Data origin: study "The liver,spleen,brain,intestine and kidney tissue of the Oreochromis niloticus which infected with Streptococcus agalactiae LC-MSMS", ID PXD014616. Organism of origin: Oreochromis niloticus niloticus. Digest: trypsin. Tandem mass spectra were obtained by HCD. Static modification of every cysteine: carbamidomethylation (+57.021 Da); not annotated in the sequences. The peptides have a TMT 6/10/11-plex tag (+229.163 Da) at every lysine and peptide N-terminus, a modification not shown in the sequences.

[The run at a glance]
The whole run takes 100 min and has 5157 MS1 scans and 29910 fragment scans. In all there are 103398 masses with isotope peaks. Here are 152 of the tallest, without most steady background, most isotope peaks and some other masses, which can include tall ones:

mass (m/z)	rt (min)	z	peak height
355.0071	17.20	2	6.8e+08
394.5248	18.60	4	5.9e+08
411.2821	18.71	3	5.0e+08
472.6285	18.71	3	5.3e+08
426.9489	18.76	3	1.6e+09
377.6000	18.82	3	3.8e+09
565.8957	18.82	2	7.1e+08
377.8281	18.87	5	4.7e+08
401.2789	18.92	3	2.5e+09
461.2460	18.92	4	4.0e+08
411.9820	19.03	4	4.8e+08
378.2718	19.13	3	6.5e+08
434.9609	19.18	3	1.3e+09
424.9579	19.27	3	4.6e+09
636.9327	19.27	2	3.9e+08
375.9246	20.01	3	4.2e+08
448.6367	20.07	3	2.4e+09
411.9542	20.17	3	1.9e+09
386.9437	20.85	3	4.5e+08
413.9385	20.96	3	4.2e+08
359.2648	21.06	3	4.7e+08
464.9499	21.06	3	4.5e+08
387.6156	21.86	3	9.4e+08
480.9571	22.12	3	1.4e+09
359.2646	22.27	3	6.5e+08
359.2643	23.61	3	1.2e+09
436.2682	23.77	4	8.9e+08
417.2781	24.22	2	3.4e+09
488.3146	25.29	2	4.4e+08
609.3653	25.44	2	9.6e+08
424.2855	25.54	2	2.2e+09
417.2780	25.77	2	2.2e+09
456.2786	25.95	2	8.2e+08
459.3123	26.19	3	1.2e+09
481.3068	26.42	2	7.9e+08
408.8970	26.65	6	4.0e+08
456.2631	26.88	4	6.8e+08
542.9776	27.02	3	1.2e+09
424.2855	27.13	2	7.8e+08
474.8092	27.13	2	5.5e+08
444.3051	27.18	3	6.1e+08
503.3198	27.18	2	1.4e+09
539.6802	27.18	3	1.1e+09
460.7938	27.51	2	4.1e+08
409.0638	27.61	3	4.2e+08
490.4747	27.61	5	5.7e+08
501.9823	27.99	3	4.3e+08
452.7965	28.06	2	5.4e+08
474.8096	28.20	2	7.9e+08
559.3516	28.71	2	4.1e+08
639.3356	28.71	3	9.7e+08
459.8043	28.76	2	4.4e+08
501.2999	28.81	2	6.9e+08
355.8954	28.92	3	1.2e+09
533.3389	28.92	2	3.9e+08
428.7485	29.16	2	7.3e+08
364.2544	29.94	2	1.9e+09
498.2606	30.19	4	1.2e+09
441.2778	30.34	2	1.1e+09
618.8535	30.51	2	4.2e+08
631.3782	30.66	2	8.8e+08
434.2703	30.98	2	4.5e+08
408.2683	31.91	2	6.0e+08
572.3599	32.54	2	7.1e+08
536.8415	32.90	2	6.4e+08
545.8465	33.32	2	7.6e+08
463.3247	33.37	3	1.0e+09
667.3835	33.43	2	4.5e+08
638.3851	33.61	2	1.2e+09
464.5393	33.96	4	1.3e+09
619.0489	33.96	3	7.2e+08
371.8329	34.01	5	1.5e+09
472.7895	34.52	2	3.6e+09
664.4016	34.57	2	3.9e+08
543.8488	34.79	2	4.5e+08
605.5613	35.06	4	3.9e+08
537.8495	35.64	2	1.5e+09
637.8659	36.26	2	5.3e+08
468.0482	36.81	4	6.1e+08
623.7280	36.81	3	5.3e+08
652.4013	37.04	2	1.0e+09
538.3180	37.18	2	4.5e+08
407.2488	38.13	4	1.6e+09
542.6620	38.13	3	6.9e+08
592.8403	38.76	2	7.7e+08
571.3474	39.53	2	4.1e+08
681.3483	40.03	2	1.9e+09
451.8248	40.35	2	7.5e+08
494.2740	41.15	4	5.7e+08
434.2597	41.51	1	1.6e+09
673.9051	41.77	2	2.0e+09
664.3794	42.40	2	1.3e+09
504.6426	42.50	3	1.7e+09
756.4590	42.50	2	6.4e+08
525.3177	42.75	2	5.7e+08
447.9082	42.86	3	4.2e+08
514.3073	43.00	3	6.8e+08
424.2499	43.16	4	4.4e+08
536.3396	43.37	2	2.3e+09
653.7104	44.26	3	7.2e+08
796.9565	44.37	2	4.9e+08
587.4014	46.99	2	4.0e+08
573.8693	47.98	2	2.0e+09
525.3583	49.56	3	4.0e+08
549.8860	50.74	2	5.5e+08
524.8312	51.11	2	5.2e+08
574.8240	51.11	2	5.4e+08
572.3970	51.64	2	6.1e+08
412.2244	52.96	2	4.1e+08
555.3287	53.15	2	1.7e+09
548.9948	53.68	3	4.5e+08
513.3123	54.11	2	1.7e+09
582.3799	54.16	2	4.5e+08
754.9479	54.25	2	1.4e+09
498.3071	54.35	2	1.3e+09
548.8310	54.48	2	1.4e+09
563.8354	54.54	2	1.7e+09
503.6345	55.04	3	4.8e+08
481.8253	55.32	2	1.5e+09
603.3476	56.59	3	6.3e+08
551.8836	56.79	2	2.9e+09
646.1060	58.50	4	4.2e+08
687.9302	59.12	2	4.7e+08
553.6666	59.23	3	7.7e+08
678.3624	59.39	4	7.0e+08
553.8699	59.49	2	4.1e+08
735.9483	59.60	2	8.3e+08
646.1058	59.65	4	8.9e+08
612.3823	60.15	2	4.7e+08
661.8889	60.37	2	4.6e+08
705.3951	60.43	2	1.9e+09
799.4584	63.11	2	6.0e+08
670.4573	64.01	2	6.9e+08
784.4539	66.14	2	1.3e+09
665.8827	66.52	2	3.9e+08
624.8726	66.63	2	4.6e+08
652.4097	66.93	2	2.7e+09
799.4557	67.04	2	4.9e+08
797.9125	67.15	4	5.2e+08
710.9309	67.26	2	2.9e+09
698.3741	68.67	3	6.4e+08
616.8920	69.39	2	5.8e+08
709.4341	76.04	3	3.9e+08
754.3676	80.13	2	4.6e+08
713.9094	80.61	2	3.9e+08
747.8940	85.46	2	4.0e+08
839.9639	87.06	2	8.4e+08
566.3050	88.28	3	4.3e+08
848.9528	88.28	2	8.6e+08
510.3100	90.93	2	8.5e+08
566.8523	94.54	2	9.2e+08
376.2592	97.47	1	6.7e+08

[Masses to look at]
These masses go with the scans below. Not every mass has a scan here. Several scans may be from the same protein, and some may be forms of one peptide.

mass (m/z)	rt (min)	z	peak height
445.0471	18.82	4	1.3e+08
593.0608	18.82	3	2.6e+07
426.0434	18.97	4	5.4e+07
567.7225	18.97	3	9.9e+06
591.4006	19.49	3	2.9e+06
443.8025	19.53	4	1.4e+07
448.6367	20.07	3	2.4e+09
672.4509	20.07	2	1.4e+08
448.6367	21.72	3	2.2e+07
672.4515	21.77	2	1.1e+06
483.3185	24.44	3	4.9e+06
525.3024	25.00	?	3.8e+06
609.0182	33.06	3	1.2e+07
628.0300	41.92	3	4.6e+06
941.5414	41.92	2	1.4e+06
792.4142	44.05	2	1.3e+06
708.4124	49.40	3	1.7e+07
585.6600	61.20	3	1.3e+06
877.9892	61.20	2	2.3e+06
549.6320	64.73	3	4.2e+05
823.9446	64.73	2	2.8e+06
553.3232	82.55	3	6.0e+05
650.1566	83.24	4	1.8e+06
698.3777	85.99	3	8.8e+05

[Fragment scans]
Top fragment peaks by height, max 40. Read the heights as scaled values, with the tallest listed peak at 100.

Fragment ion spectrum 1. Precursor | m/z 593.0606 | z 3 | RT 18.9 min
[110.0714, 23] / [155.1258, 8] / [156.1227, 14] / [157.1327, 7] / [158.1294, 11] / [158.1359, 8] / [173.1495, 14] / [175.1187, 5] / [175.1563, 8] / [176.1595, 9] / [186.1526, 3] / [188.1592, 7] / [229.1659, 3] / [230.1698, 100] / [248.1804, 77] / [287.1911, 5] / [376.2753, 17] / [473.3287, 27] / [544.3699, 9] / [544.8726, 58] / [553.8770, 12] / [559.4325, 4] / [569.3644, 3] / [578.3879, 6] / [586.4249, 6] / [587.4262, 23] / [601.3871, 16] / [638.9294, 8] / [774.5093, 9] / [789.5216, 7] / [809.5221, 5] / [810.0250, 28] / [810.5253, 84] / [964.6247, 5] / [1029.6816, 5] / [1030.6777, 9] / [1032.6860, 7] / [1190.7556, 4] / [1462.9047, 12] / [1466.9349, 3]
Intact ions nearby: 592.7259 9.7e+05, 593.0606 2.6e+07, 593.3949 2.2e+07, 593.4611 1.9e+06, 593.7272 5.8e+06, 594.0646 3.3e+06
Peak identities:
- cleaved tag, 230.1698
- y(1), 376.2753
- y(2), 473.3287
- a(1), 559.4325
- b(1), 587.4262
- b(3), 789.5216
- y(7), 1190.7556
ID: KTTASKPK (90%)
From: Histone H1 (A0A669EYI2)

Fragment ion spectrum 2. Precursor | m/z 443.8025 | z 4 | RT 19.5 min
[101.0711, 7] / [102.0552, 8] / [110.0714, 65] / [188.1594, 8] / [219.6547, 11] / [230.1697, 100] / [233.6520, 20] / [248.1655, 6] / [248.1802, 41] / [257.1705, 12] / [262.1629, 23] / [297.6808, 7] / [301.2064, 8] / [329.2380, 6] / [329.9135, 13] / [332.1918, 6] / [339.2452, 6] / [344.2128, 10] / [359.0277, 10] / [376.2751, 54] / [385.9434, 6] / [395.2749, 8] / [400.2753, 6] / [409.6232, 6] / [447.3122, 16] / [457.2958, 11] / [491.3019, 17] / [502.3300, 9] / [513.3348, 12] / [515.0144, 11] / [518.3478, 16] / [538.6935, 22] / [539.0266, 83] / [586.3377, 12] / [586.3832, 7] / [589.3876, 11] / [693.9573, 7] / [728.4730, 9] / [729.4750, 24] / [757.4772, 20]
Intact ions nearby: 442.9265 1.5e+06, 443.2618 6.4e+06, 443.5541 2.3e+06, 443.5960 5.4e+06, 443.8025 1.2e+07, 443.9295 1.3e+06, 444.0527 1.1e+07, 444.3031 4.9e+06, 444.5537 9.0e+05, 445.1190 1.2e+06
Peak identities:
- cleaved tag, 230.1697
- b(1), 301.2064
- b(3)^3, 339.2452
- y(1), 376.2751
- b(5)^3, 395.2749
- y(2), 447.3122
- y(3), 518.3478
- y(4), 589.3876
- y(6), 757.4772
ID: AKKPAAAAK (99%)
From: Histone H1 (A0A669EYI2)

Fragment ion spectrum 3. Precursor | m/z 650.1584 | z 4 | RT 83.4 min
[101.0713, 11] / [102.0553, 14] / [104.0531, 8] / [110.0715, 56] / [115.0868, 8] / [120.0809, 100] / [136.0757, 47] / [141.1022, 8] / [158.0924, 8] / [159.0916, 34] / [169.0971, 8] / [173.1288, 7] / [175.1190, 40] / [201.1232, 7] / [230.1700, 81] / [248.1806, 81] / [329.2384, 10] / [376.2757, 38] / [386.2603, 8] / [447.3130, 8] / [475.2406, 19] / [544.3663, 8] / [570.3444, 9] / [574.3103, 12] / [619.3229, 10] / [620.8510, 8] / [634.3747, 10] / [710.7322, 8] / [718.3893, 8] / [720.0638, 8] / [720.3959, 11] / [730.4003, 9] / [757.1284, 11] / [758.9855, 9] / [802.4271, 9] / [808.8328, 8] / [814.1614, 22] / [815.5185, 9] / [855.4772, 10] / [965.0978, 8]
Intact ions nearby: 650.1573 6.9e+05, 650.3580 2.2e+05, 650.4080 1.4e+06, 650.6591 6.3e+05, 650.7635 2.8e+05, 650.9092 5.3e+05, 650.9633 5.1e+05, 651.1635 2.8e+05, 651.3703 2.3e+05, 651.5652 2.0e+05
Peak identities:
- immonium E, 102.0553
- y(1)-NH3, 158.0924
- y(1), 175.1190
- cleaved tag, 230.1700
- b(1), 329.2384
- b(2), 386.2603
- b(4), 570.3444
- y(18)^3, 757.1284
- y(10)^2, 758.9855
- y(11)^2, 815.5185
- b(7), 855.4772
- y(14)^2, 965.0978
ID: VGPSVGELIVKAVAASKER (90%)
From: Histone H1 (A0A669EYI2)

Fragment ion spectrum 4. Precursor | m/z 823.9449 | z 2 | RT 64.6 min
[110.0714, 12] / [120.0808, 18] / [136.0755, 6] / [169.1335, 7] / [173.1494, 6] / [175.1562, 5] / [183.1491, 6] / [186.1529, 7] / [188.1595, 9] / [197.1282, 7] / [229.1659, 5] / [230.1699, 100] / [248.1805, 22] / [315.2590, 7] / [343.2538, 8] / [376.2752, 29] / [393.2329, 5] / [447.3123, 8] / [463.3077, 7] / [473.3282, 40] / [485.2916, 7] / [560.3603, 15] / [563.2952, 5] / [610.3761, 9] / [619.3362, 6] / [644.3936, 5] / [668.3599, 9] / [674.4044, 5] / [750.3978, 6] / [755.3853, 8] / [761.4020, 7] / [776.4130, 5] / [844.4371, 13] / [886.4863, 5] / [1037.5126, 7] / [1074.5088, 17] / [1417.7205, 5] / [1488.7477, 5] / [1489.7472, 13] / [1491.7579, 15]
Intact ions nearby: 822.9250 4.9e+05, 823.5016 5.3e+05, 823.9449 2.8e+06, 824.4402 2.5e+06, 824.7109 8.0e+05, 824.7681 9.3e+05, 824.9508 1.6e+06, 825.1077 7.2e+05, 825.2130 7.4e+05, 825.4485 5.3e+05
Peak identities:
- immonium F, 120.0808
- immonium Y, 136.0755
- cleaved tag, 230.1699
- y(1), 376.2752
- y(2), 447.3123
- b(3), 485.2916
- y(3), 610.3761
- b(5), 761.4020
- y(5), 886.4863
- b(7), 1037.5126
ID: PGTFEFEYAK (99%)
From: Splicing factor proline/glutamine-rich (SFPQ, A0A669EHE7)

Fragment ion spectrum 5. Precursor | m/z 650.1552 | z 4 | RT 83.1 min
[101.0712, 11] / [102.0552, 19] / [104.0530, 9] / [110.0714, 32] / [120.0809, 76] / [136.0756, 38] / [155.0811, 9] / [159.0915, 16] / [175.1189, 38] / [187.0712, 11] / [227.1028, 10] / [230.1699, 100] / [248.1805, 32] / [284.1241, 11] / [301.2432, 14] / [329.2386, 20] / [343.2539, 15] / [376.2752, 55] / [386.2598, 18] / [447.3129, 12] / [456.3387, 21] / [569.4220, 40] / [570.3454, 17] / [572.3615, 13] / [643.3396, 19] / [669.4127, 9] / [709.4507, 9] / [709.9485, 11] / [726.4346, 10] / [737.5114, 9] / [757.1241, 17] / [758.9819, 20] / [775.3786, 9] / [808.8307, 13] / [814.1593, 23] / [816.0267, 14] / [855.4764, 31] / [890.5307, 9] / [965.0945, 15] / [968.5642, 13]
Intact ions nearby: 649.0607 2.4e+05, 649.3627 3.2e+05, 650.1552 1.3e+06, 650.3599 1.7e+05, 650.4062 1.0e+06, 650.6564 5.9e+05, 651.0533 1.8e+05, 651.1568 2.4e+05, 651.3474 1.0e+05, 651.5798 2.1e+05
The same precursor as scan 3 and at about the same time. The peaks in common include that scan's b(1), b(2), b(4), b(7), y(1), y(10)^2, y(14)^2 and y(18)^3.
Peak identities:
- immonium E, 102.0552
- y(1), 175.1189
- cleaved tag, 230.1699
- a(1), 301.2432
- b(1), 329.2386
- b(2), 386.2598
- b(4), 570.3454
- b(5), 669.4127
- y(9)^2, 709.4507
- y(9)^2 iso1, 709.9485
- b(6), 726.4346
- y(18)^3, 757.1241
- y(10)^2, 758.9819
- b(7), 855.4764
- y(6), 890.5307
- y(14)^2, 965.0945
- b(8), 968.5642
ID: VGPSVGELIVKAVAASKER (99%)
From: Histone H1 (A0A669EYI2)

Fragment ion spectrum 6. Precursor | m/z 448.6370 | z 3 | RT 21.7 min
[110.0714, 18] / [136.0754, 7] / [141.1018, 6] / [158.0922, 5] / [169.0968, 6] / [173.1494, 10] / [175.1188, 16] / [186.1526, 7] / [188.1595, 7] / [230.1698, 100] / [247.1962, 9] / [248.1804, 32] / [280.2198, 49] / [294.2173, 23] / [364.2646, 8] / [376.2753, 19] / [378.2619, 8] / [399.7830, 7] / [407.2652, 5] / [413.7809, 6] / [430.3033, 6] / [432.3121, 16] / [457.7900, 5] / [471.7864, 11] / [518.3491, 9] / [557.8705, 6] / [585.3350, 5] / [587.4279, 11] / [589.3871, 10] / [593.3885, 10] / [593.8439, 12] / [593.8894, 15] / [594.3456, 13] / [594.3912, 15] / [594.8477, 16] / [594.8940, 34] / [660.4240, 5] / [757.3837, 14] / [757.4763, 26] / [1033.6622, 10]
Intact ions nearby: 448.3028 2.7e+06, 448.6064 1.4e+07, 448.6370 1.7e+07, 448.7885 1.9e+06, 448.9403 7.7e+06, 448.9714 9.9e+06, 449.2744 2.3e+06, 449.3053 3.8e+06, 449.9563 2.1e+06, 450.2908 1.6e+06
Relative to scan 2, this peptide measures about 428.29 Da lighter. The peaks in common include scan 2's y(1), y(3), y(4) and y(6).
Peak identities:
- cleaved tag, 230.1698
- b(1)^2, 294.2173
- y(1), 376.2753
- b(3)^2, 378.2619
- b(4)^2, 413.7809
- y(3), 518.3491
- b(1), 587.4279
- y(4), 589.3871
- y(5), 660.4240
- y(6), 757.4763
ID: KPAAAAK (99%)
From: Histone H1 (A0A669EYI2)

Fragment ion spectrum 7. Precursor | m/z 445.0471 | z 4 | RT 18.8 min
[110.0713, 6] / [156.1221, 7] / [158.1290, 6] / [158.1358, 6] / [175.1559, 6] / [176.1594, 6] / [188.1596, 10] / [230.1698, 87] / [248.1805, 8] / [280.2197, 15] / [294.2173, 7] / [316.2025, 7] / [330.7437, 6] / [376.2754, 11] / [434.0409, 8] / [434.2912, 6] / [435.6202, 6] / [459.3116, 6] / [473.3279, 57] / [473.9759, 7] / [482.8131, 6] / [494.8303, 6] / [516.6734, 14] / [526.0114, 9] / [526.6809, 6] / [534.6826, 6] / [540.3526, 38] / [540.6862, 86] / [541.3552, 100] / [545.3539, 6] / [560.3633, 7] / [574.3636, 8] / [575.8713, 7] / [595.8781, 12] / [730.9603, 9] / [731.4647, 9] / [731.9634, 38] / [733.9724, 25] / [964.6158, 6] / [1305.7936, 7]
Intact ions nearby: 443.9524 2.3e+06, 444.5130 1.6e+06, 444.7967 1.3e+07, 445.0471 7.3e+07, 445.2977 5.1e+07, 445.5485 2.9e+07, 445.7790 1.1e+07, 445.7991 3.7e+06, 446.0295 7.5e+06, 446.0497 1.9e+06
Peak identities:
- cleaved tag, 230.1698
- b(1)^2, 294.2173
- y(1), 376.2754
- b(6)^3, 435.6202
- y(4)^2, 459.3116
- y(2), 473.3279
- y(5)^2, 494.8303
- y(6)^2, 545.3539
- y(7)^2, 595.8781
ID: KTTASKPK (99%)
From: Histone H1 (A0A669EYI2)

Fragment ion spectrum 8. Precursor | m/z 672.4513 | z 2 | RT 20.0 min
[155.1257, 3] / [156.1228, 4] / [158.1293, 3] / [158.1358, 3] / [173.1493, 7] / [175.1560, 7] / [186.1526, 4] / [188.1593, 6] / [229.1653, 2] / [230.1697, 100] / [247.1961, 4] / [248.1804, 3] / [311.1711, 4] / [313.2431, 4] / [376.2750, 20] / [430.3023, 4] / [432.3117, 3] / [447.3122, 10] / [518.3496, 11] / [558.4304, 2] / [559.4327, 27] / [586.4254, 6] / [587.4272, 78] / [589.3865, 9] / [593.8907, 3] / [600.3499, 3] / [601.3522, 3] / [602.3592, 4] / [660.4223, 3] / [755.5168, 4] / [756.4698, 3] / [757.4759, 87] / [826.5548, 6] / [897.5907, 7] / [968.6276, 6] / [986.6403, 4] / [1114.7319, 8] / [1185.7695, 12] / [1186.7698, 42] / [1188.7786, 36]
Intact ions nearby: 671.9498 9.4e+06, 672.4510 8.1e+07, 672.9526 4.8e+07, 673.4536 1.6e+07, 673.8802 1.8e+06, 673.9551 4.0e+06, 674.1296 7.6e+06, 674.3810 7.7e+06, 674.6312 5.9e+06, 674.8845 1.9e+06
Same neutral mass as scan 6, at another charge, but 2 min earlier. The peaks in common include scan 6's b(1), y(1), y(3), y(4), y(5) and y(6).
Peak identities:
- cleaved tag, 230.1697
- int(PAAA), 311.1711
- y(1), 376.2750
- y(2), 447.3122
- y(3), 518.3496
- a(1), 559.4327
- b(1), 587.4272
- y(4), 589.3865
- y(5), 660.4223
- b(3), 755.5168
- y(6), 757.4759
- b(4), 826.5548
- b(5), 897.5907
- b(6), 968.6276
ID: KPAAAAK (99%)
From: Histone H1 (A0A669EYI2)

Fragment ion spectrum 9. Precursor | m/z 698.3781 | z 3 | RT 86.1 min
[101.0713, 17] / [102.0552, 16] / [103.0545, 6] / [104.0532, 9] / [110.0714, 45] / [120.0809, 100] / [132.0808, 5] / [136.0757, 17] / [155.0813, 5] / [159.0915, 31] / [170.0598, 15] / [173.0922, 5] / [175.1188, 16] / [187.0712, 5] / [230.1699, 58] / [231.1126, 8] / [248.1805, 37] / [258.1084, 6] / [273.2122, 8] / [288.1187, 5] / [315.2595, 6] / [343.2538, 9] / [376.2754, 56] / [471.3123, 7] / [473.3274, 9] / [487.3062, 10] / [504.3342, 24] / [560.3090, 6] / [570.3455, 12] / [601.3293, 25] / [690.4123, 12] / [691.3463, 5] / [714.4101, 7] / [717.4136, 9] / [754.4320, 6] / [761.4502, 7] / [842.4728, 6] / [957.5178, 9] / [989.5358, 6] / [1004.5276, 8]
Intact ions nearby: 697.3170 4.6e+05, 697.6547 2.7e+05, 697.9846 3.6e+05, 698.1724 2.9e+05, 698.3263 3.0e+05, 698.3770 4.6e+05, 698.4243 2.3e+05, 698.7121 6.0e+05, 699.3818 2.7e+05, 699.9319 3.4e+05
Peak identities: none
ID: no peptide assigned

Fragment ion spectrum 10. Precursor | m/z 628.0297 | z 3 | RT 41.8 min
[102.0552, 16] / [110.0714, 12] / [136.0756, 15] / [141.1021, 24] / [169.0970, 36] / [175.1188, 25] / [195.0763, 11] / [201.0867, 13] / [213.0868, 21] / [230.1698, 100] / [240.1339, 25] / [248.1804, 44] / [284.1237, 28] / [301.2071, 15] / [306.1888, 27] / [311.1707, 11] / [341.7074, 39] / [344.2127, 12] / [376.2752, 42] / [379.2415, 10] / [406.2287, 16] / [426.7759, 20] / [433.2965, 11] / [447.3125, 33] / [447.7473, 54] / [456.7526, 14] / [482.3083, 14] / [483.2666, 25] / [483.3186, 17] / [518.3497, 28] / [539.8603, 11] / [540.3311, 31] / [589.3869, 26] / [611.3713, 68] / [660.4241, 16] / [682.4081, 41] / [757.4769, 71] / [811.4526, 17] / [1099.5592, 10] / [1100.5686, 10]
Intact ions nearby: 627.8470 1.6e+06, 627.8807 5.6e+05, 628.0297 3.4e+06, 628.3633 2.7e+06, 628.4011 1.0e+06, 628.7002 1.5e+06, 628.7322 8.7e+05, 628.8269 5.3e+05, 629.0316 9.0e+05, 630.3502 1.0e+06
Peak identities:
- immonium E, 102.0552
- cleaved tag, 230.1698
- int(PAA), 240.1339
- b(1), 301.2071
- int(PAAA), 311.1707
- y(1), 376.2752
- y(6)^2, 379.2415
- y(2), 447.3125
- y(3), 518.3497
- b(4), 540.3311
- y(4), 589.3869
- b(5), 611.3713
- y(5), 660.4241
- b(6), 682.4081
- y(6), 757.4769
- b(7), 811.4526
ID: APAAAAETAAAPAAAAK (99%)
From: 60S acidic ribosomal protein P0 (RPLP0, I3KTM3)

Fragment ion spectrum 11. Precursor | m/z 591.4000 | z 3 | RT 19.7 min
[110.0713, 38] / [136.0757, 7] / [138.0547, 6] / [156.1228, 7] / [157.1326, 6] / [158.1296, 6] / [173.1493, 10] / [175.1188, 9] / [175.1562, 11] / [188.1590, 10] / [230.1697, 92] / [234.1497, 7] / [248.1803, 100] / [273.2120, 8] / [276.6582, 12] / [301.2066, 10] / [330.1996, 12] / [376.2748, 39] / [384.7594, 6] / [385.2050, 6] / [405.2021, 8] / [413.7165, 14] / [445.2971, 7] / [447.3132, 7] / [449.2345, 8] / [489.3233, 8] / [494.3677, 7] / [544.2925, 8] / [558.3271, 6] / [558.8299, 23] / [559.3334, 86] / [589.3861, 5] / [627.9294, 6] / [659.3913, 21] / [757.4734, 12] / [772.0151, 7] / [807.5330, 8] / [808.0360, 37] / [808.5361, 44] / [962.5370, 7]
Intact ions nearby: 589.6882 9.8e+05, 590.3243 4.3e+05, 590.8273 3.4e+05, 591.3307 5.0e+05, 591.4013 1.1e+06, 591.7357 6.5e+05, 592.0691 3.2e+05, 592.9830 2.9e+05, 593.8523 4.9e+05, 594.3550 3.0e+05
Same neutral mass as scan 2, in a different charge state and at about the same time. The peaks in common include scan 2's b(1), y(1), y(2), y(4) and y(6).
Peak identities:
- cleaved tag, 230.1697
- a(1), 273.2120
- b(1), 301.2066
- y(1), 376.2748
- y(2), 447.3132
- y(4), 589.3861
- b(6)^2, 627.9294
- y(6), 757.4734
ID: AKKPAAAAK (90%)
From: Histone H1 (A0A669EYI2)

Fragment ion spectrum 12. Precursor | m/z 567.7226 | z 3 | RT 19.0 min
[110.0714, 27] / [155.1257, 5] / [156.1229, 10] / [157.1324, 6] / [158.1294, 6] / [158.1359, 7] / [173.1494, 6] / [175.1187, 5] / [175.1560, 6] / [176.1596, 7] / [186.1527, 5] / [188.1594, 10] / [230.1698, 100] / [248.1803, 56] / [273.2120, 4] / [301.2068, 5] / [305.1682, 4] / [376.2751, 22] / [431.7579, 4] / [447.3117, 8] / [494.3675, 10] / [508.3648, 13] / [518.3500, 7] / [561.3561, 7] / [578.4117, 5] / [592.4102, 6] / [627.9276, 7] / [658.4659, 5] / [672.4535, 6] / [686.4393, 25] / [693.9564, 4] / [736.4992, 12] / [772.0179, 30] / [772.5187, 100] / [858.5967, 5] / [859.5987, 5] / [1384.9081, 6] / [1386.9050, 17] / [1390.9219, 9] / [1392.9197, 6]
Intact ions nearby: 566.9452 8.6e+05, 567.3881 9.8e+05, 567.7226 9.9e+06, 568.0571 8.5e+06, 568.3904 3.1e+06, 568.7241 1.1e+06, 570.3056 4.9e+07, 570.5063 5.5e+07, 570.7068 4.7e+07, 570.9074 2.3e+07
Peak identities:
- cleaved tag, 230.1698
- a(1), 273.2120
- b(1), 301.2068
- y(1), 376.2751
- y(2), 447.3117
- b(3)^2, 508.3648
- y(3), 518.3500
- b(5)^2, 592.4102
- b(6)^2, 627.9276
- b(2), 658.4659
- y(5), 686.4393
ID: AKKPAAAK (99%)
From: Histone H1 (A0A669EYI2)

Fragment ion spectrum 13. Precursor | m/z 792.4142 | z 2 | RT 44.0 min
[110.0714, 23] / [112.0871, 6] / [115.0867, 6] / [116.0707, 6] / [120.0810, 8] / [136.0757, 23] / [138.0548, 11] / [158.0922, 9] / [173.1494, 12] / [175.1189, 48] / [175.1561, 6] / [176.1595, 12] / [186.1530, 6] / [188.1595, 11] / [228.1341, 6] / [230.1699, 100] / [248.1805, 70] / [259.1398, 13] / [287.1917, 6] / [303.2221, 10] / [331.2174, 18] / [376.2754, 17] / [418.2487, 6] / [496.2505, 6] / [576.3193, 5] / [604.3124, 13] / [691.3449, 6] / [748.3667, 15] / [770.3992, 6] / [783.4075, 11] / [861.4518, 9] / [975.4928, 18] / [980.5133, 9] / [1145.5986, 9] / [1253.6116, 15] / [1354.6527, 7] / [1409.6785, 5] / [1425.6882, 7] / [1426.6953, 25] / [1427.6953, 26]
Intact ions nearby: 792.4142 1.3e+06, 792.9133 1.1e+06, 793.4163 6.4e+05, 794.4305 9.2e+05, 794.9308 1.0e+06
Peak identities:
- immonium R-NH3, 112.0871
- immonium Y, 136.0757
- y(1)-NH3, 158.0922
- y(1), 175.1189
- cleaved tag, 230.1699
- y(2)-NH3, 259.1398
- a(1), 303.2221
- b(1), 331.2174
- b(2), 418.2487
- y(4), 496.2505
- a(4), 576.3193
- b(4), 604.3124
- b(5), 691.3449
- b(6), 748.3667
- precursor-H2O^2, 783.4075
- b(7), 861.4518
- b(8), 975.4928
- y(9), 980.5133
- b(10), 1145.5986
- y(12), 1253.6116
ID: TSGESGLNLGYTR (99%)
From: CKLF-like MARVEL transmembrane domain containing 7 (cmtm7, I3J0U9)

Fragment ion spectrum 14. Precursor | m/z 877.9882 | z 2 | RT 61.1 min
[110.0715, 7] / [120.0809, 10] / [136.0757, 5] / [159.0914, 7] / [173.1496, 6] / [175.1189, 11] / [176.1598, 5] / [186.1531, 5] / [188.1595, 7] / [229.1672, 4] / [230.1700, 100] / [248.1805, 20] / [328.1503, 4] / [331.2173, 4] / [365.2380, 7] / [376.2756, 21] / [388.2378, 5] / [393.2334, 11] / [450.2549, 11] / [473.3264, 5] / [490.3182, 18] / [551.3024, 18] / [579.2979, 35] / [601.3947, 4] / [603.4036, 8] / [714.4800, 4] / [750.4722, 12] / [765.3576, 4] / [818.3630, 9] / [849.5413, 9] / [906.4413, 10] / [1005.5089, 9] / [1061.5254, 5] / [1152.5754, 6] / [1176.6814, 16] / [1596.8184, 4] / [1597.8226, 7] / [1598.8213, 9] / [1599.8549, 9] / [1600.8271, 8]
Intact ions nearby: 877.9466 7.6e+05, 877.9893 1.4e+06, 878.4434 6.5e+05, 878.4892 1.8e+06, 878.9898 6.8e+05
Peak identities:
- immonium F, 120.0809
- immonium Y, 136.0757
- cleaved tag, 230.1700
- int(EPT), 328.1503
- a(1), 365.2380
- y(1), 376.2756
- b(1), 393.2334
- b(2), 450.2549
- y(2), 490.3182
- a(3), 551.3024
- b(3), 579.2979
- y(3), 603.4036
- y(4), 750.4722
- y(5), 849.5413
- b(6), 906.4413
- b(7), 1005.5089
- b(8), 1152.5754
- y(8), 1176.6814
ID: YGEPTEVFINK (99%)
From: Splicing factor proline/glutamine-rich (SFPQ, A0A669EHE7)

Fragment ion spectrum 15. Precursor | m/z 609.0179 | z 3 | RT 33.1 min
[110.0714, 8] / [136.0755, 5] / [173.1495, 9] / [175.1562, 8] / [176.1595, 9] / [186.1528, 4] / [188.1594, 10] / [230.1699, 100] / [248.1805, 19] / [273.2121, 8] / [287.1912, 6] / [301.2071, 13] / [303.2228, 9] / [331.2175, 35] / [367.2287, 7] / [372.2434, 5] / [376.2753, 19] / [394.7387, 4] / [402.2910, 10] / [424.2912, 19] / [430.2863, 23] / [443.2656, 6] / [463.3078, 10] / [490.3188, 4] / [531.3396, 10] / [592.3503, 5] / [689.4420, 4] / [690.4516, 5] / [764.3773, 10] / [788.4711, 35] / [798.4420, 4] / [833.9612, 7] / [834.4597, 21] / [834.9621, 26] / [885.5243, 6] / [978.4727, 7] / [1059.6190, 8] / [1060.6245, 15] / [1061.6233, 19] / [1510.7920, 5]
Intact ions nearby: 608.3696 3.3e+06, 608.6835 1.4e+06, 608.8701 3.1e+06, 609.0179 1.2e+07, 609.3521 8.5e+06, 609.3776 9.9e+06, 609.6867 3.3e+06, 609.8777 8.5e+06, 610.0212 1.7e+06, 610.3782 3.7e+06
Peak identities:
- immonium Y, 136.0755
- cleaved tag, 230.1699
- a(1), 273.2121
- b(1), 301.2071
- b(2), 372.2434
- y(1), 376.2753
- y(3)^2, 424.2912
- y(2), 490.3188
- y(5)^2, 531.3396
- b(6), 764.3773
- b(8), 978.4727
ID: AAGGYDVDKNK (99%)
From: Histone H1 (A0A669EYI2)

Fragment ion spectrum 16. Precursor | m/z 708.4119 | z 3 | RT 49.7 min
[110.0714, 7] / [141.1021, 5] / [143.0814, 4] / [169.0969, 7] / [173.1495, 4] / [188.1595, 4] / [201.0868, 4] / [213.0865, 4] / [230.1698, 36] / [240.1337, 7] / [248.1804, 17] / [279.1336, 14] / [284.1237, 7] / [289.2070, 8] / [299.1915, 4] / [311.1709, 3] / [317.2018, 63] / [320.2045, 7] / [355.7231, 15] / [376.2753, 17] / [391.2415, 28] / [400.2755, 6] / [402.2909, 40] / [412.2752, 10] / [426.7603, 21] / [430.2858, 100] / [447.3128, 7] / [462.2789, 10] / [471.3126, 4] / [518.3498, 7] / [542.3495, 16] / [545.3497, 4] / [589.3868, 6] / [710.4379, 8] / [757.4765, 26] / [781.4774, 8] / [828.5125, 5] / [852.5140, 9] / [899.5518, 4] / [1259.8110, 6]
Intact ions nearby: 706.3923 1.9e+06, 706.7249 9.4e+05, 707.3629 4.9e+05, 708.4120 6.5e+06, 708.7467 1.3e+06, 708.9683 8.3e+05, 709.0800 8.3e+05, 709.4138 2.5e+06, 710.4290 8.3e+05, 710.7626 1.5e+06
Relative to scan 10, this peptide measures about 241.15 Da heavier. Shared peaks include scan 10's y(1), y(2), y(3), y(4) and y(6). Shifted by that mass: that scan's b(1) to 542.3495 (b(4) here), b(4) to 781.4774 (b(7) here), b(5) to 852.5140 (b(8) here).
Peak identities:
- cleaved tag, 230.1698
- int(AAP), 240.1337
- int(AAPA), 311.1709
- y(1), 376.2753
- b(2), 400.2755
- y(2)-NH3, 430.2858
- y(2), 447.3128
- b(3), 471.3126
- y(3), 518.3498
- b(4), 542.3495
- y(4), 589.3868
- b(6), 710.4379
- y(6), 757.4765
- b(7), 781.4774
- y(7), 828.5125
- b(8), 852.5140
- y(8), 899.5518
ID: AVAAPAAAAETAAAPAAAAK (99%)
From: 60S acidic ribosomal protein P0 (RPLP0, I3KTM3)

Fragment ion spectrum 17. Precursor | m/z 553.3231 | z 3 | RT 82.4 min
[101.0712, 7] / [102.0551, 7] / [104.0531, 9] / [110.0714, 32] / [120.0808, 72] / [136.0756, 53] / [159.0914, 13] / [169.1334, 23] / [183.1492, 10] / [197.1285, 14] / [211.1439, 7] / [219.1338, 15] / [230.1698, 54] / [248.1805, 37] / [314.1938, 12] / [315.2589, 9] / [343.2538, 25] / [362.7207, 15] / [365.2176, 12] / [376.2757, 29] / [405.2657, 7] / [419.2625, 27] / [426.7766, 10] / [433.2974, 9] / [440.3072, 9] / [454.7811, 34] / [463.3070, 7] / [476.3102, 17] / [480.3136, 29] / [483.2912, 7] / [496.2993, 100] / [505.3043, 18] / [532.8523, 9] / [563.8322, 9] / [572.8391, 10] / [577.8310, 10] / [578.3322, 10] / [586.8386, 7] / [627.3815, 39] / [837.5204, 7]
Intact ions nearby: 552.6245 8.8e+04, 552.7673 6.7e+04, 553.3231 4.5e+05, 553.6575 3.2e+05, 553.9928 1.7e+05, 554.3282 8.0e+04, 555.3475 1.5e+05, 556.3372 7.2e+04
Peak identities: none
ID: not identified

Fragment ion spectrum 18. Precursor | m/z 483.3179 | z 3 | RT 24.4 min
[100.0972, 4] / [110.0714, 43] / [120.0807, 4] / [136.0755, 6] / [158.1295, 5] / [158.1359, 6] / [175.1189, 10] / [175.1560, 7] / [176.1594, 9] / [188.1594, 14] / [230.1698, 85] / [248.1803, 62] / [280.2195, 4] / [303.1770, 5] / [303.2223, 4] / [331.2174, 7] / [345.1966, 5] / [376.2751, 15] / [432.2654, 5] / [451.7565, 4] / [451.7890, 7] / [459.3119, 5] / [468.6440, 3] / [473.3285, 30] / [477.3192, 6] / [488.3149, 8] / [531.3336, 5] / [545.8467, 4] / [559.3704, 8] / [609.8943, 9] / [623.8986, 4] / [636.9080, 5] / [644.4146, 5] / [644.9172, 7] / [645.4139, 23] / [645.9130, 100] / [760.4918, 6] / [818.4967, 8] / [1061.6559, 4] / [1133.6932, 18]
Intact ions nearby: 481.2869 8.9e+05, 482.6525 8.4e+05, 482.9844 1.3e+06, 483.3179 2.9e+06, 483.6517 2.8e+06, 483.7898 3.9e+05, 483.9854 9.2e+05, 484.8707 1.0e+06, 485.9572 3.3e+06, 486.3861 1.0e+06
Peak identities:
- cleaved tag, 230.1698
- a(1), 303.2223
- b(1), 331.2174
- y(1), 376.2751
- b(2), 432.2654
- y(4)^2, 459.3119
- y(2), 473.3285
- precursor-H2O^3, 477.3192
- b(5)^2, 488.3149
- b(3), 531.3336
- y(6)^2, 559.3704
ID: TTVSKPK (99%)
From: a variant or close relative of Histone H1 (A0A669EYI2)

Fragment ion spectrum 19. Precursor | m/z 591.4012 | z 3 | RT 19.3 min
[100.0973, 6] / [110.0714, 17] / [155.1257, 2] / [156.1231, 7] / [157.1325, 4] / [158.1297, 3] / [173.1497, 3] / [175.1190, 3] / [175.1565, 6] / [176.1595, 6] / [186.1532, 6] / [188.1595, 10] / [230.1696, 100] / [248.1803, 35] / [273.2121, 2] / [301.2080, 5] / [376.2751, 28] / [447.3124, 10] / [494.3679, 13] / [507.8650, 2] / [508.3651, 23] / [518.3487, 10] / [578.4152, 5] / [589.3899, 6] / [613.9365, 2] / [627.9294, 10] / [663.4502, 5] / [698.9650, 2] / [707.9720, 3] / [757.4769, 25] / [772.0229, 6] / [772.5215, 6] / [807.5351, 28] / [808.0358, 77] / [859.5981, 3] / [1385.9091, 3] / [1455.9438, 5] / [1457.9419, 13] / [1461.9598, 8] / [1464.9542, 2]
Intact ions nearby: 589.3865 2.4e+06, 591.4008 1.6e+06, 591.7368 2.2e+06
The same neutral mass as scan 2, at another charge and at about the same time. Shared peaks include scan 2's b(1), y(1), y(2), y(3), y(4) and y(6).
Peak identities:
- cleaved tag, 230.1696
- a(1), 273.2121
- b(1), 301.2080
- y(1), 376.2751
- y(2), 447.3124
- b(3)^2, 508.3651
- y(3), 518.3487
- y(4), 589.3899
- b(6)^2, 627.9294
- b(7)^2, 663.4502
- b(8)^2, 698.9650
- y(6), 757.4769
ID: AKKPAAAAK (99%)
From: Histone H1 (A0A669EYI2)

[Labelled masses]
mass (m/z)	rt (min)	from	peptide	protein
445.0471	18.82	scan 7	KTTASKPK	Histone H1 (A0A669EYI2)
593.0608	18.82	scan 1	KTTASKPK	Histone H1 (A0A669EYI2)
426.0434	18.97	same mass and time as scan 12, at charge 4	AKKPAAAK	Histone H1 (A0A669EYI2)
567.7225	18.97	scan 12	AKKPAAAK	Histone H1 (A0A669EYI2)
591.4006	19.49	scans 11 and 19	AKKPAAAAK	Histone H1 (A0A669EYI2)
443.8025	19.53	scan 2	AKKPAAAAK	Histone H1 (A0A669EYI2)
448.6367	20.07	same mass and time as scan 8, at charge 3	KPAAAAK	Histone H1 (A0A669EYI2)
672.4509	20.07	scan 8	KPAAAAK	Histone H1 (A0A669EYI2)
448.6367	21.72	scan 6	KPAAAAK	Histone H1 (A0A669EYI2)
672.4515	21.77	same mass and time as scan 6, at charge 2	KPAAAAK	Histone H1 (A0A669EYI2)
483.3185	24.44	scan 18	TTVSKPK	a variant or close relative of Histone H1 (A0A669EYI2)
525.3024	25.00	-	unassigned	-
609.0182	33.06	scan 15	AAGGYDVDKNK	Histone H1 (A0A669EYI2)
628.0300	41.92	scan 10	APAAAAETAAAPAAAAK	RPLP0
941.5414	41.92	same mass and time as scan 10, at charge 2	APAAAAETAAAPAAAAK	RPLP0
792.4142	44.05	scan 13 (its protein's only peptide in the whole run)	TSGESGLNLGYTR	cmtm7 (rests on one peptide)
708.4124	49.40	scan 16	AVAAPAAAAETAAAPAAAAK	RPLP0
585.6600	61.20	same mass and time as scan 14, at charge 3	YGEPTEVFINK	SFPQ
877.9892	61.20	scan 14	YGEPTEVFINK	SFPQ
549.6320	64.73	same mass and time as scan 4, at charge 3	PGTFEFEYAK	SFPQ
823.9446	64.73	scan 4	PGTFEFEYAK	SFPQ
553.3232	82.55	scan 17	unassigned	-
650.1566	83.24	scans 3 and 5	VGPSVGELIVKAVAASKER	Histone H1 (A0A669EYI2)
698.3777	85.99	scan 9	unassigned	-

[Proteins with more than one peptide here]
- Scans 1, 2, 3, 5, 6, 7, 8, 11, 12, 15, 18 and 19: 7 peptides of Histone H1 (A0A669EYI2) or of its close relatives.
- Scans 4 and 14: 2 peptides of Splicing factor proline/glutamine-rich (SFPQ, A0A669EHE7). These scans cover residues 306-316 and 469-478 of its 676 residues.
- Scans 10 and 16: 2 peptides of 60S acidic ribosomal protein P0 (RPLP0, I3KTM3). These scans cover residues 276-295 of its 315 residues.